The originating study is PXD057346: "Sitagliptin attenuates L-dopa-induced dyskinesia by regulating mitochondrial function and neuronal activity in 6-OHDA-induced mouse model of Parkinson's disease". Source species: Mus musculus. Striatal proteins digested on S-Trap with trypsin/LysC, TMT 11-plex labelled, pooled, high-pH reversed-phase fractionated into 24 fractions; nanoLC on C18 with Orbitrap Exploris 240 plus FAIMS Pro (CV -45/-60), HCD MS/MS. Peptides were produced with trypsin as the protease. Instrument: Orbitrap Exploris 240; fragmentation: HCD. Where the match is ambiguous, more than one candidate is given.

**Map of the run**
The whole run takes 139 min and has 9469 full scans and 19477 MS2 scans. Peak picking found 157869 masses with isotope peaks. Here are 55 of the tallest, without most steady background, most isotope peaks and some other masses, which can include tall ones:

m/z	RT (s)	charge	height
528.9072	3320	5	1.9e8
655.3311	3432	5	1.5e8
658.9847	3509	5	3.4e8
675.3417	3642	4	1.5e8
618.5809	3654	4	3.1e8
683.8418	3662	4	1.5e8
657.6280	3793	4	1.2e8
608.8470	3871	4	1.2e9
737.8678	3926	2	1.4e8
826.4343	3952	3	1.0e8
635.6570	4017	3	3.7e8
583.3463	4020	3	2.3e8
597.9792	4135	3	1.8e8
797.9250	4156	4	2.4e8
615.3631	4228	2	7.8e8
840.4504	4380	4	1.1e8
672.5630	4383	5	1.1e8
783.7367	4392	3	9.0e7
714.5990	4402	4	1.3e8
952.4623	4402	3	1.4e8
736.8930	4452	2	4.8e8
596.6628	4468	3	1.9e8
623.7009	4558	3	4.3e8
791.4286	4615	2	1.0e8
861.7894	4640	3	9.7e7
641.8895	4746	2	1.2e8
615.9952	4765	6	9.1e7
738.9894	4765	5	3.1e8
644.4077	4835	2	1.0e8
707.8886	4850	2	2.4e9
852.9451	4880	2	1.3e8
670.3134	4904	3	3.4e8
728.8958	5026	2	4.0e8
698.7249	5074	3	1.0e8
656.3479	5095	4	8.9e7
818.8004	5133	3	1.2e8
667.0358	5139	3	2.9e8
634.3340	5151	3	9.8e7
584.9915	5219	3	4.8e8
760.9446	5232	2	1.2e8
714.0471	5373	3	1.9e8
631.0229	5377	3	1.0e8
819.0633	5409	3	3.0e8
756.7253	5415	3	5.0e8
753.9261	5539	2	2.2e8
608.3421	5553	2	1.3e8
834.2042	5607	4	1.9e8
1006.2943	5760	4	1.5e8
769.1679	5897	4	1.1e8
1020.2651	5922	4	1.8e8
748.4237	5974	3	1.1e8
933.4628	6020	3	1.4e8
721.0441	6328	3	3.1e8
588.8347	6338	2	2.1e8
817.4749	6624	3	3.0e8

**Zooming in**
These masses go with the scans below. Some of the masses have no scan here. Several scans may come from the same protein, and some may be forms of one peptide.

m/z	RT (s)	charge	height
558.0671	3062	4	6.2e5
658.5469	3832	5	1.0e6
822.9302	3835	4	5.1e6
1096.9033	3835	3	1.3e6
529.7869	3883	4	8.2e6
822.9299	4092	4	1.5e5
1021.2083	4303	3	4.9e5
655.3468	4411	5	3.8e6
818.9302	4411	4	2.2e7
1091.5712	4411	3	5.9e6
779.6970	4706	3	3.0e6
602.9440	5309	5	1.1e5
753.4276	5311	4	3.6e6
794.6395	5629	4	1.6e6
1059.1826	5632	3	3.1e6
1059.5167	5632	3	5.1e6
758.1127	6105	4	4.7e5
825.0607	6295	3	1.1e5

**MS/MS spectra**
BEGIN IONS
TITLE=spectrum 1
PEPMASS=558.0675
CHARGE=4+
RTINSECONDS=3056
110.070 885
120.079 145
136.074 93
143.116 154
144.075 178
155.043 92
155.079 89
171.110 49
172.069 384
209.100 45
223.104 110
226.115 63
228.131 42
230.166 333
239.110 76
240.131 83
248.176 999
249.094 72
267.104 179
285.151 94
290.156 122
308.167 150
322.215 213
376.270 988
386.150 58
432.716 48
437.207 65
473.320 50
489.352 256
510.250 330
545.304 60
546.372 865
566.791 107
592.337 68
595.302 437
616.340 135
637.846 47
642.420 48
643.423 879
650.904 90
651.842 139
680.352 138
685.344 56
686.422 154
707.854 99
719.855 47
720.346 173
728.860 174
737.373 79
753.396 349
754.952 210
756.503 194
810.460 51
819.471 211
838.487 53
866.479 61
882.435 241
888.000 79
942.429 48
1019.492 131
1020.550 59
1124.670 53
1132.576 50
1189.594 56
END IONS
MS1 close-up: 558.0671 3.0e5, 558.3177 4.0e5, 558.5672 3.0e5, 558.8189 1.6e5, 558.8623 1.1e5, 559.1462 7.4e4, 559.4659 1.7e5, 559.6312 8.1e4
Leading candidate: (tmt)-NGIGIHEHASIDLPGIK(tmt)
Confidence: 0.90
Competing matches: -
Source protein: DNA damage-binding protein 1 (Ddb1, Q3U1J4)
Peak identities: 376.27 -> y1, 489.35 -> y2, 546.37 -> y3, 643.42 -> y4, 322.22 -> y4(2+), 756.50 -> y5, 737.37 -> b12(2+), 1124.67 -> y9-H2O, 728.86 -> b12-NH3(2+), 228.13 -> internal-GIG, 308.17 -> internal-GIH, 437.21 -> internal-GIHE, 110.07 -> imm(H), 230.17 -> whole tag

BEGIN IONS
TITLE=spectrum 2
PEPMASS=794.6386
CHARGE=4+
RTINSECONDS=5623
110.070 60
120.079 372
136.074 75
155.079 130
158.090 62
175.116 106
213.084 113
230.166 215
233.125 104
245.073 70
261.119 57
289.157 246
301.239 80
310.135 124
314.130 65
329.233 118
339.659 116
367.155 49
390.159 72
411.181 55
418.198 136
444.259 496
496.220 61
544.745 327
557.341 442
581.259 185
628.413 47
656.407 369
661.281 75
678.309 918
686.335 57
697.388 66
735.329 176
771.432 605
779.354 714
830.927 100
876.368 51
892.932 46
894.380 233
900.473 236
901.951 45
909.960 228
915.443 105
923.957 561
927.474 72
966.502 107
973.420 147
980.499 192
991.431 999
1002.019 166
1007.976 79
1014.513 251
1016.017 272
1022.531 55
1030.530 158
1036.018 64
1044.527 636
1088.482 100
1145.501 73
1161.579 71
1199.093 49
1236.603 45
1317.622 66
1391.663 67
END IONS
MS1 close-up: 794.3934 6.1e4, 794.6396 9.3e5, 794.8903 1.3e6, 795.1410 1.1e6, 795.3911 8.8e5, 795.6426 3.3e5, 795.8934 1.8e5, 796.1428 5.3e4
Leading candidate: (tmt)-VDLVDENFTELRGEIAGPPDTPYEGGR
Confidence: 0.99
Competing matches: -
Source protein: Ubiquitin-conjugating enzyme E2 K (Ube2k, P61087)
Peak identities: 175.12 -> y1, 289.16 -> y3, 418.20 -> y4, 581.26 -> y5, 678.31 -> y6, 339.66 -> y6(2+), 779.35 -> y7, 894.38 -> y8, 991.43 -> y9, 496.22 -> y9(2+), 1088.48 -> y10, 544.75 -> y10(2+), 1145.50 -> y11, 892.93 -> y17(2+), 1007.98 -> y19(2+), 329.23 -> b1, 444.26 -> b2, 557.34 -> b3, 656.41 -> b4, 771.43 -> b5, 900.47 -> b6, 1014.51 -> b7, 1161.58 -> b8, 1391.66 -> b10, 830.93 -> b12(2+), 923.96 -> b14(2+), 980.50 -> b15(2+), 1016.02 -> b16(2+), 1044.53 -> b17(2+), 1199.09 -> b20(2+), 158.09 -> y1-NH3, 661.28 -> y6-NH3, 876.37 -> y8-H2O, 973.42 -> y9-H2O, 915.44 -> b14-NH3(2+), 1036.02 -> b17-NH3(2+), 301.24 -> a1, 628.41 -> a4, 155.08 -> internal-GP, 213.08 -> internal-PD, 233.13 -> internal-PY-CO, 245.07 -> internal-DE, 261.12 -> internal-PY, 310.14 -> internal-PPD, 314.13 -> internal-PDT, 367.16 -> internal-GPPD, 390.16 -> internal-PYE, 411.18 -> internal-PPDT, 120.08 -> imm(F), 136.07 -> imm(Y), 230.17 -> whole tag

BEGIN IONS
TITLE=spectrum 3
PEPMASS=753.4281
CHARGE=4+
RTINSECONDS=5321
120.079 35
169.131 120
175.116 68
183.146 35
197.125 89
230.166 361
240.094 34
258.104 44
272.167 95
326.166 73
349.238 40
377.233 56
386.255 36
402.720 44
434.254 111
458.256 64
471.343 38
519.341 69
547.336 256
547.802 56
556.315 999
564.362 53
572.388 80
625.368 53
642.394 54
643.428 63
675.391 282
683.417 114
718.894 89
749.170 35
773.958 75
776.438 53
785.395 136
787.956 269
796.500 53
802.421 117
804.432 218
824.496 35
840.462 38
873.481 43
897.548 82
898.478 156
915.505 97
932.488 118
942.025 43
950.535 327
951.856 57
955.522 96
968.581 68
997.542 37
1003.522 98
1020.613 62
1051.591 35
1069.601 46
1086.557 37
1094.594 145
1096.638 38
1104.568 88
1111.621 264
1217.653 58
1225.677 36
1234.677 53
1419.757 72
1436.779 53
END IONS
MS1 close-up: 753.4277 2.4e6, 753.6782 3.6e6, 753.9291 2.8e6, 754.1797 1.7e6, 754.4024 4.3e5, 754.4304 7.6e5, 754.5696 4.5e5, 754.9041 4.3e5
Leading candidate: (tmt)-FGLQEQATLK(tmt)PLDPVLC(cam)TLRPR
Confidence: 0.99
Competing matches: -
Source protein: Cholesterol 24-hydroxylase (Cyp46a1, Q9WVK8)
Peak identities: 175.12 -> y1, 272.17 -> y2, 642.39 -> y5, 802.42 -> y6, 915.51 -> y7, 458.26 -> y7(2+), 1111.62 -> y9, 556.32 -> y9(2+), 1436.78 -> y12, 718.89 -> y12(2+), 377.23 -> b1, 434.25 -> b2, 547.34 -> b3, 675.39 -> b4, 804.43 -> b5, 932.49 -> b6, 1003.52 -> b7, 1104.57 -> b8, 1217.65 -> b9, 787.96 -> b10(2+), 950.54 -> b13(2+), 625.37 -> y5-NH3, 785.40 -> y6-NH3, 898.48 -> y7-NH3, 997.54 -> y8-NH3, 1094.59 -> y9-NH3, 547.80 -> y9-NH3(2+), 1419.76 -> y12-NH3, 1086.56 -> b8-H2O, 942.03 -> b13-NH3(2+), 349.24 -> a1, 519.34 -> a3, 776.44 -> a5, 749.17 -> precursor-NH3(4+), 169.13 -> internal-PV-CO, 197.13 -> internal-PV, 240.09 -> internal-QE-H2O, 258.10 -> internal-QE, 326.17 -> internal-PLD, 471.34 -> internal-LK(tmt), 572.39 -> internal-TLK(tmt), 643.43 -> internal-ATLK(tmt), 683.42 -> internal-K(tmt)PLD, 120.08 -> imm(F), 230.17 -> whole tag

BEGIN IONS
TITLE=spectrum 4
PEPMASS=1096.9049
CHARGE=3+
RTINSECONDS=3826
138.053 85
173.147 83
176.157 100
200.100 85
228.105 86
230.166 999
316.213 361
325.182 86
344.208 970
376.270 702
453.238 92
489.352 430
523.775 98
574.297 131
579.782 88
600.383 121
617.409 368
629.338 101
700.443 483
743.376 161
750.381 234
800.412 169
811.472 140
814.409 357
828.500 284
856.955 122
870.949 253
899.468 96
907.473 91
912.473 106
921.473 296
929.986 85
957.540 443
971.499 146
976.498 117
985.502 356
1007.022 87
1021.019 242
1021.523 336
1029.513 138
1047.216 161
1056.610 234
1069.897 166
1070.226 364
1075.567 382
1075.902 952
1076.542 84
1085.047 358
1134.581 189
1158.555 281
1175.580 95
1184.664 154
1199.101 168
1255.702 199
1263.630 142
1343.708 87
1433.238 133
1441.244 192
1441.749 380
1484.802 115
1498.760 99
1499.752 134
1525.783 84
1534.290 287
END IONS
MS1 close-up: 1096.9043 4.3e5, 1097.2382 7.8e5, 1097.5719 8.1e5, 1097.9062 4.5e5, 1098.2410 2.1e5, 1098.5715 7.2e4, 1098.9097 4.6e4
Leading candidate: (tmt)-NPSTNFREPVQQLTQAQVEQM(ox)QLK(tmt)
Confidence: 0.99
Competing matches: -
Source protein: Spermidine synthase (Srm, Q64674)
Peak identities: 376.27 -> y1, 489.35 -> y2, 617.41 -> y3, 344.21 -> b1, 629.34 -> b4, 743.38 -> b5, 523.78 -> b7(2+), 1175.58 -> b8, 1499.75 -> b11, 750.38 -> b11(2+), 814.41 -> b12(2+), 870.95 -> b13(2+), 921.47 -> b14(2+), 985.50 -> b15(2+), 1021.02 -> b16(2+), 1085.05 -> b17(2+), 1134.58 -> b18(2+), 1199.10 -> b19(2+), 600.38 -> y3-NH3, 700.44 -> y4-CH4SO, 828.50 -> y5-CH4SO, 957.54 -> y6-CH4SO, 1056.61 -> y7-CH4SO, 1184.66 -> y8-CH4SO, 1255.70 -> y9-CH4SO, 1484.80 -> y11-CH4SO, 1029.51 -> b7-NH3, 1158.56 -> b8-NH3, 579.78 -> b8-NH3(2+), 912.47 -> b14-H2O(2+), 976.50 -> b15-H2O(2+), 1076.54 -> b17-NH3(2+), 316.21 -> a1, 1075.57 -> precursor-CH4SO(3+), 200.10 -> internal-QA, 325.18 -> internal-PVQ, 453.24 -> internal-PVQQ, 230.17 -> whole tag, 1021.52 -> b16(2+)+i, 1075.90 -> precursor-CH4SO(3+)+i

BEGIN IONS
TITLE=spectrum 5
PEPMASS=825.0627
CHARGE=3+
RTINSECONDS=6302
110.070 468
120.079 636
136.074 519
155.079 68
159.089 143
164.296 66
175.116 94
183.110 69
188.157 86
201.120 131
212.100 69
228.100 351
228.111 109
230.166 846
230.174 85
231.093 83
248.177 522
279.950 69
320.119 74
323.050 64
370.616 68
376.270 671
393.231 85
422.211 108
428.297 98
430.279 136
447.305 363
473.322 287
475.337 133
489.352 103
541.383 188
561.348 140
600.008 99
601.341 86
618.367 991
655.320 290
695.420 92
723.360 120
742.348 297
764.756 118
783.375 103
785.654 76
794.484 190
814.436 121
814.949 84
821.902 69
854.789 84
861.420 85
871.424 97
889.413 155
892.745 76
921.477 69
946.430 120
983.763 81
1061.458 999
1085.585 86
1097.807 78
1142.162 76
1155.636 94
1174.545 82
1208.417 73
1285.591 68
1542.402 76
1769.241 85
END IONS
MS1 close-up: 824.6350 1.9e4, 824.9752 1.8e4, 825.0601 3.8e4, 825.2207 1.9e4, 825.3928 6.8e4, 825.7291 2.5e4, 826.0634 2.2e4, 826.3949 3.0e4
Leading candidate: unidentified

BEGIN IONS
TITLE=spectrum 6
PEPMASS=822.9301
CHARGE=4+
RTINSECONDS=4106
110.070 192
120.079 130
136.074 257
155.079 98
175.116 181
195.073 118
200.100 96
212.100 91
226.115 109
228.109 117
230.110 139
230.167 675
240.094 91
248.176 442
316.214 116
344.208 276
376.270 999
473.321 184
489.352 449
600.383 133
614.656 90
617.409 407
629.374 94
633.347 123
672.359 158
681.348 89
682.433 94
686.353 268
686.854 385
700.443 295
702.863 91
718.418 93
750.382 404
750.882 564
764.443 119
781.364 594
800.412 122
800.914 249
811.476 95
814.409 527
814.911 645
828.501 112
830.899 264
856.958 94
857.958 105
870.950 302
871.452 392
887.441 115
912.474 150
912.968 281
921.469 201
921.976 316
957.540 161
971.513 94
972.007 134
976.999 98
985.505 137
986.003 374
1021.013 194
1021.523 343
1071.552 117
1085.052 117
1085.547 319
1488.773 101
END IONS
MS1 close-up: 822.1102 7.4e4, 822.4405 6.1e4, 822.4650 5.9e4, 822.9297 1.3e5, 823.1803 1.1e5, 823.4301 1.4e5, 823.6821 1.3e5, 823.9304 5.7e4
Same neutral mass as scan 4, at another charge, but 5 min later. Shared peaks include scan 4's b13(2+), b14(2+), b15(2+), b16(2+), b17(2+), y1, y2 and y3.
Leading candidate: (tmt)-NPSTNFREPVQQLTQAQVEQM(ox)QLK(tmt)
Confidence: 0.90
Competing matches: -
Source protein: Spermidine synthase (Srm, Q64674)
Peak identities: 376.27 -> y1, 489.35 -> y2, 617.41 -> y3, 764.44 -> y4, 344.21 -> b1, 686.35 -> b10(2+), 750.38 -> b11(2+), 814.41 -> b12(2+), 870.95 -> b13(2+), 921.47 -> b14(2+), 985.51 -> b15(2+), 1021.01 -> b16(2+), 1085.05 -> b17(2+), 600.38 -> y3-NH3, 700.44 -> y4-CH4SO, 828.50 -> y5-CH4SO, 957.54 -> y6-CH4SO, 912.47 -> b14-H2O(2+), 912.97 -> b14-NH3(2+), 977.00 -> b15-NH3(2+), 316.21 -> a1, 120.08 -> imm(F), 230.17 -> whole tag, 686.85 -> b10(2+)+i, 750.88 -> b11(2+)+i, 814.91 -> b12(2+)+i, 871.45 -> b13(2+)+i, 921.98 -> b14(2+)+i, 1021.52 -> b16(2+)+i

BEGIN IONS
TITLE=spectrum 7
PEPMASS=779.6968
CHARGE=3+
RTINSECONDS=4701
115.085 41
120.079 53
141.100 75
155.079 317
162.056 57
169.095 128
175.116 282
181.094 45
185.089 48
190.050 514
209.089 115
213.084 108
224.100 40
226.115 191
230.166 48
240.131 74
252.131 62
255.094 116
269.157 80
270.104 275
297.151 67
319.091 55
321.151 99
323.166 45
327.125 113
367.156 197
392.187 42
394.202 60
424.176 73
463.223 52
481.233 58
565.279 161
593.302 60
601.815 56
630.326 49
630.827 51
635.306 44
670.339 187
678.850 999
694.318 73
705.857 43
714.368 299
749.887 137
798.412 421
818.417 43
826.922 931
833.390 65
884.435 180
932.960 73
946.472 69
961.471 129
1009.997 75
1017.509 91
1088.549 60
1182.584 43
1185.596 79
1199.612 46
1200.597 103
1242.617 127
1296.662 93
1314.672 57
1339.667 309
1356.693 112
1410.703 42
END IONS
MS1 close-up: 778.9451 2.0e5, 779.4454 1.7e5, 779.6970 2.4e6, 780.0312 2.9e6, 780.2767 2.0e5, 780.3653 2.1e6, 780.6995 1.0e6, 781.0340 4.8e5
Leading candidate: (ac)-M(ox)EPGPDGPAAPGPAAIREGWFR
Confidence: 0.99
Competing matches: -
Source protein: Spermidine synthase (Srm, Q64674)
Peak identities: 175.12 -> y1, 565.28 -> y4, 694.32 -> y5, 601.82 -> y10(2+), 630.33 -> y11(2+), 1356.69 -> y12, 678.85 -> y12(2+), 714.37 -> y13(2+), 749.89 -> y14(2+), 798.41 -> y15(2+), 826.92 -> y16(2+), 884.44 -> y17(2+), 932.96 -> y18(2+), 961.47 -> y19(2+), 1010.00 -> y20(2+), 190.05 -> b1, 319.09 -> b2, 833.39 -> y6-NH3, 946.47 -> y7-NH3, 1017.51 -> y8-NH3, 1088.55 -> y9-NH3, 1185.60 -> y10-NH3, 593.30 -> y10-NH3(2+), 1242.62 -> y11-NH3, 1339.67 -> y12-NH3, 670.34 -> y12-NH3(2+), 1410.70 -> y13-NH3, 705.86 -> y13-NH3(2+), 818.42 -> y16-NH3(2+), 255.09 -> b2-CH4SO, 162.06 -> a1, 141.10 -> internal-PA-CO, 155.08 -> internal-PG, 169.10 -> internal-PA, 185.09 -> internal-PD-CO, 213.08 -> internal-PD, 226.12 -> internal-GPA, 240.13 -> internal-PAA, 252.13 -> internal-PGP, 270.10 -> internal-GPD, 297.15 -> internal-GPAA, 323.17 -> internal-APGP, 327.13 -> internal-GPDG, 367.16 -> internal-PGPD, 394.20 -> internal-PAAPG, 424.18 -> internal-PGPDG, 120.08 -> imm(F), 630.83 -> y11(2+)+i

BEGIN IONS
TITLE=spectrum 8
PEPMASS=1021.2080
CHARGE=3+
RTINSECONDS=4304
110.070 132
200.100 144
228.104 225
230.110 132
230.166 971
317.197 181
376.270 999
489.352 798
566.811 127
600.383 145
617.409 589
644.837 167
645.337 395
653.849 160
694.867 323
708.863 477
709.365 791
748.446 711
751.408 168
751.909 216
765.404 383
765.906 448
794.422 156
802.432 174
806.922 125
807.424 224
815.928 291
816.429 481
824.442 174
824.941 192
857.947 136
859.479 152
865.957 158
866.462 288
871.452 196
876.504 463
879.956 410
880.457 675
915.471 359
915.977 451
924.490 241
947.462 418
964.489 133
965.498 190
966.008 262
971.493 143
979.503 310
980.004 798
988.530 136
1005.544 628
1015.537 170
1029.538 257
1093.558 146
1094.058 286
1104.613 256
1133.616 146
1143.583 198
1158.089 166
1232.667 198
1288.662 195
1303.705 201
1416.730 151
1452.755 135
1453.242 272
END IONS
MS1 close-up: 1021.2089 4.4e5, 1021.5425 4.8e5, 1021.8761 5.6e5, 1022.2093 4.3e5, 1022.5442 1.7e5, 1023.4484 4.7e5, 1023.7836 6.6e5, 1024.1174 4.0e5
Compared with scan 6, this peptide measures about 227.09 Da lighter. Shared peaks include scan 6's y1, y2 and y3.
Leading candidate: (tmt)-STNFREPVQQLTQAQVEQMQLK(tmt)
Confidence: 0.99
Competing matches: -
Source protein: Spermidine synthase (Srm, Q64674)
Peak identities: 376.27 -> y1, 489.35 -> y2, 617.41 -> y3, 748.45 -> y4, 876.50 -> y5, 1005.54 -> y6, 1104.61 -> y7, 1232.67 -> y8, 1303.71 -> y9, 317.20 -> b1, 964.49 -> b6, 1288.66 -> b9, 644.84 -> b9(2+), 1416.73 -> b10, 708.86 -> b10(2+), 765.40 -> b11(2+), 815.93 -> b12(2+), 879.96 -> b13(2+), 915.47 -> b14(2+), 979.50 -> b15(2+), 1093.56 -> b17(2+), 600.38 -> y3-NH3, 859.48 -> y5-NH3, 947.46 -> b6-NH3, 1143.58 -> b8-NH3, 806.92 -> b12-H2O(2+), 1015.54 -> precursor-NH3(3+), 200.10 -> internal-QA, 230.11 -> internal-TQ, 230.17 -> whole tag, 709.37 -> b10(2+)+i, 765.91 -> b11(2+)+i, 807.42 -> b12-H2O(2+)+i, 816.43 -> b12(2+)+i, 880.46 -> b13(2+)+i, 915.98 -> b14(2+)+i, 1094.06 -> b17(2+)+i

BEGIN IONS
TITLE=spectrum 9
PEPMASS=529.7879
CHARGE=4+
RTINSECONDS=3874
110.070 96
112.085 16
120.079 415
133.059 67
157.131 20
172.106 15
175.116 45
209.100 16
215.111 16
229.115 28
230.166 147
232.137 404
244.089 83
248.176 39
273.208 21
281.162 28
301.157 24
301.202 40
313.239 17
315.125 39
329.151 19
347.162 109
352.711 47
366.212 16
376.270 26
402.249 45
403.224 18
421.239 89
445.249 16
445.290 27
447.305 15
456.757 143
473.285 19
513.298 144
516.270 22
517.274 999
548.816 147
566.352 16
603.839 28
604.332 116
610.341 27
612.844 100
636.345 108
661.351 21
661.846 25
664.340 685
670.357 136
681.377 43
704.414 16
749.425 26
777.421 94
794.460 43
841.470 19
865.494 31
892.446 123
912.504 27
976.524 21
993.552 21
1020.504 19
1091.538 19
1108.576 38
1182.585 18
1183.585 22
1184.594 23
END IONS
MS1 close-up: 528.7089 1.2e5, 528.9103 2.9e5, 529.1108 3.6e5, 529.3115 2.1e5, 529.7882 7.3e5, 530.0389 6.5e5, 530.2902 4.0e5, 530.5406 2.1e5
Leading candidate: (tmt)-ATDFIDQALAHK(tmt)N(deam)GR
Confidence: 0.99
Competing matches: -
Source protein: Dual specificity protein phosphatase 3 (Dusp3, Q9D7X3)
Peak identities: 175.12 -> y1, 232.14 -> y2, 347.16 -> y3, 704.41 -> y4, 352.71 -> y4(2+), 841.47 -> y5, 421.24 -> y5(2+), 281.16 -> y5(3+), 912.50 -> y6, 456.76 -> y6(2+), 513.30 -> y7(2+), 548.82 -> y8(2+), 366.21 -> y8(3+), 612.84 -> y9(2+), 670.36 -> y10(2+), 301.20 -> b1, 402.25 -> b2, 517.27 -> b3, 664.34 -> b4, 777.42 -> b5, 892.45 -> b6, 1020.50 -> b7, 1091.54 -> b8, 215.11 -> y2-NH3, 329.15 -> y3-H2O, 604.33 -> y9-NH3(2+), 661.35 -> y10-H2O(2+), 661.85 -> y10-NH3(2+), 273.21 -> a1, 636.35 -> a4, 749.43 -> a5, 209.10 -> internal-AH, 229.12 -> internal-ID, 244.09 -> internal-DQ, 315.13 -> internal-DQA, 445.29 -> internal-K(tmt)N(deam)-CO, 473.29 -> internal-K(tmt)N(deam), 566.35 -> internal-AHK(tmt), 610.34 -> internal-HK(tmt)N(deam), 681.38 -> internal-AHK(tmt)N(deam), 110.07 -> imm(H), 112.09 -> imm(R-NH3), 120.08 -> imm(F), 230.17 -> whole tag

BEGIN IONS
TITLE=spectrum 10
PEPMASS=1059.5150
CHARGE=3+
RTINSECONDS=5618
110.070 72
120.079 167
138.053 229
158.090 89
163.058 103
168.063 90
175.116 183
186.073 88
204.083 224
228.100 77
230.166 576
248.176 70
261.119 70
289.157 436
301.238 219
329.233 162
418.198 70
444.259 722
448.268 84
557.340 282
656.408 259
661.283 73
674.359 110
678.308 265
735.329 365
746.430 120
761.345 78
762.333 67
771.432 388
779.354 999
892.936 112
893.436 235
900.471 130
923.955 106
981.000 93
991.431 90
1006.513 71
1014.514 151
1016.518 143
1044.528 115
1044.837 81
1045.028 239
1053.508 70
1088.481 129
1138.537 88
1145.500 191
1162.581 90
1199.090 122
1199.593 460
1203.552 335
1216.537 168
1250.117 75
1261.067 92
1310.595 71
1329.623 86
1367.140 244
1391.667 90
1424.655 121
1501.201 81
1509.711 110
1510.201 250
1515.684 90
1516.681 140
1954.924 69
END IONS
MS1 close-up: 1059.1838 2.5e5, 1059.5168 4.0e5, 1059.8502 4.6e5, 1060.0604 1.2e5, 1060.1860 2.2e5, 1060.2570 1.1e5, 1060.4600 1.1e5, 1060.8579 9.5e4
Leading candidate: (tmt)-VDLVDENFTELRGEIAGPPDTPYEGGR at M+1
Confidence: 0.90
Competing matches: -
Source protein: Ubiquitin-conjugating enzyme E2 K (Ube2k, P61087)
Peak identities: 175.12 -> y1, 289.16 -> y3, 418.20 -> y4, 678.31 -> y6, 779.35 -> y7, 991.43 -> y9, 1088.48 -> y10, 1145.50 -> y11, 1216.54 -> y12, 1329.62 -> y13, 1515.68 -> y15, 892.94 -> y17(2+), 1138.54 -> y21(2+), 329.23 -> b1, 444.26 -> b2, 557.34 -> b3, 656.41 -> b4, 771.43 -> b5, 900.47 -> b6, 1014.51 -> b7, 1391.67 -> b10, 923.96 -> b14(2+), 1044.53 -> b17(2+), 1199.09 -> b20(2+), 1501.20 -> b26(2+), 158.09 -> y1-NH3, 661.28 -> y6-NH3, 761.35 -> y7-H2O, 762.33 -> y7-NH3, 301.24 -> a1, 1053.51 -> precursor-NH3(3+), 261.12 -> internal-PY, 120.08 -> imm(F), 230.17 -> whole tag, 893.44 -> y17(2+)+i, 1045.03 -> b17(2+)+i, 1199.59 -> b20(2+)+i, 1516.68 -> y15+i

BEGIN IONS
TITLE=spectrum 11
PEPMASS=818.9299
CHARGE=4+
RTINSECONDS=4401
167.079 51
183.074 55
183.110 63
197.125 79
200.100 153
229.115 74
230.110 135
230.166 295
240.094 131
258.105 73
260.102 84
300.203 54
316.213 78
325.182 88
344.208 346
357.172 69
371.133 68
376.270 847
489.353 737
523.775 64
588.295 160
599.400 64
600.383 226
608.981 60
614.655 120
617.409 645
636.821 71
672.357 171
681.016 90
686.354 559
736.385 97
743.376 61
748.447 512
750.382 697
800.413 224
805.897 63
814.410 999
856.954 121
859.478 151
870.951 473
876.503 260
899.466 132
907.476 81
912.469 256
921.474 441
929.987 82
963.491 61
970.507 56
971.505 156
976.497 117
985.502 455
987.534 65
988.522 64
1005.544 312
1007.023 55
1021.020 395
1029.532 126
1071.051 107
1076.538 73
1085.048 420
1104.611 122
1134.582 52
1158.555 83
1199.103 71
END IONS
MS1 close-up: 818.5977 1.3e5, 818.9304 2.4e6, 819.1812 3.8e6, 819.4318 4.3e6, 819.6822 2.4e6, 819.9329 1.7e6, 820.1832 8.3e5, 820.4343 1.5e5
Against scan 6, this peptide measures about 16.00 Da lighter. Shared peaks include that scan's b13(2+), b14(2+), b15(2+), b16(2+), b17(2+), y1, y2 and y3. Moved by the same mass: scan 6's y4 to 748.45.
Leading candidate: (tmt)-NPSTNFREPVQQLTQAQVEQMQLK(tmt)
Confidence: 0.99
Competing matches: -
Source protein: Spermidine synthase (Srm, Q64674)
Peak identities: 376.27 -> y1, 489.35 -> y2, 617.41 -> y3, 748.45 -> y4, 876.50 -> y5, 1005.54 -> y6, 1104.61 -> y7, 344.21 -> b1, 743.38 -> b5, 523.78 -> b7(2+), 588.30 -> b8(2+), 636.82 -> b9(2+), 686.35 -> b10(2+), 750.38 -> b11(2+), 814.41 -> b12(2+), 870.95 -> b13(2+), 921.47 -> b14(2+), 985.50 -> b15(2+), 1021.02 -> b16(2+), 1085.05 -> b17(2+), 1134.58 -> b18(2+), 1199.10 -> b19(2+), 599.40 -> y3-H2O, 600.38 -> y3-NH3, 859.48 -> y5-NH3, 987.53 -> y6-H2O, 988.52 -> y6-NH3, 1158.56 -> b8-NH3, 805.90 -> b12-NH3(2+), 912.47 -> b14-H2O(2+), 976.50 -> b15-H2O(2+), 1076.54 -> b17-NH3(2+), 316.21 -> a1, 197.13 -> internal-PV, 200.10 -> internal-QA, 229.12 -> internal-VE, 230.11 -> internal-TQ, 240.09 -> internal-EQ-H2O, 258.11 -> internal-EQ, 260.10 -> internal-QM, 325.18 -> internal-PVQ, 357.17 -> internal-QVE, 230.17 -> whole tag

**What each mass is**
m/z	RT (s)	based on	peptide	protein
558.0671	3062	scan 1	(tmt)-NGIGIHEHASIDLPGIK(tmt)	Ddb1
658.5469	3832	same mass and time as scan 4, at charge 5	(tmt)-NPSTNFREPVQQLTQAQVEQM(ox)QLK(tmt)	Srm
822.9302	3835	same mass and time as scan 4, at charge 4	(tmt)-NPSTNFREPVQQLTQAQVEQM(ox)QLK(tmt)	Srm
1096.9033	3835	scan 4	(tmt)-NPSTNFREPVQQLTQAQVEQM(ox)QLK(tmt)	Srm
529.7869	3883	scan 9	(tmt)-ATDFIDQALAHK(tmt)N(deam)GR	Dusp3
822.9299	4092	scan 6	(tmt)-NPSTNFREPVQQLTQAQVEQM(ox)QLK(tmt)	Srm
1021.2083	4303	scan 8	(tmt)-STNFREPVQQLTQAQVEQMQLK(tmt)	Srm
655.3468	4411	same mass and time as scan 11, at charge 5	(tmt)-NPSTNFREPVQQLTQAQVEQMQLK(tmt)	Srm
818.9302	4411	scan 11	(tmt)-NPSTNFREPVQQLTQAQVEQMQLK(tmt)	Srm
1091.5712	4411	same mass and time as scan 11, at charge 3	(tmt)-NPSTNFREPVQQLTQAQVEQMQLK(tmt)	Srm
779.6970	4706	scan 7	(ac)-M(ox)EPGPDGPAAPGPAAIREGWFR	Srm
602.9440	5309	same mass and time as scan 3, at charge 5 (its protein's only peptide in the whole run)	(tmt)-FGLQEQATLK(tmt)PLDPVLC(cam)TLRPR	Cyp46a1 (rests on one peptide)
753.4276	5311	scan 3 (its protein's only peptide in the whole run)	(tmt)-FGLQEQATLK(tmt)PLDPVLC(cam)TLRPR	Cyp46a1 (rests on one peptide)
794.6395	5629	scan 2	(tmt)-VDLVDENFTELRGEIAGPPDTPYEGGR	Ube2k
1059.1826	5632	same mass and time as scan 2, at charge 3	(tmt)-VDLVDENFTELRGEIAGPPDTPYEGGR	Ube2k
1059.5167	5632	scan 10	(tmt)-VDLVDENFTELRGEIAGPPDTPYEGGR at M+1	Ube2k
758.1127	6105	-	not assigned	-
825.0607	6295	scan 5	not assigned	-

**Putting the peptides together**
- Scans 4, 6, 7, 8 and 11: 3 peptides of Spermidine synthase (Srm, Q64674). These scans cover residues 1-22 and 254-277 of its 302 residues.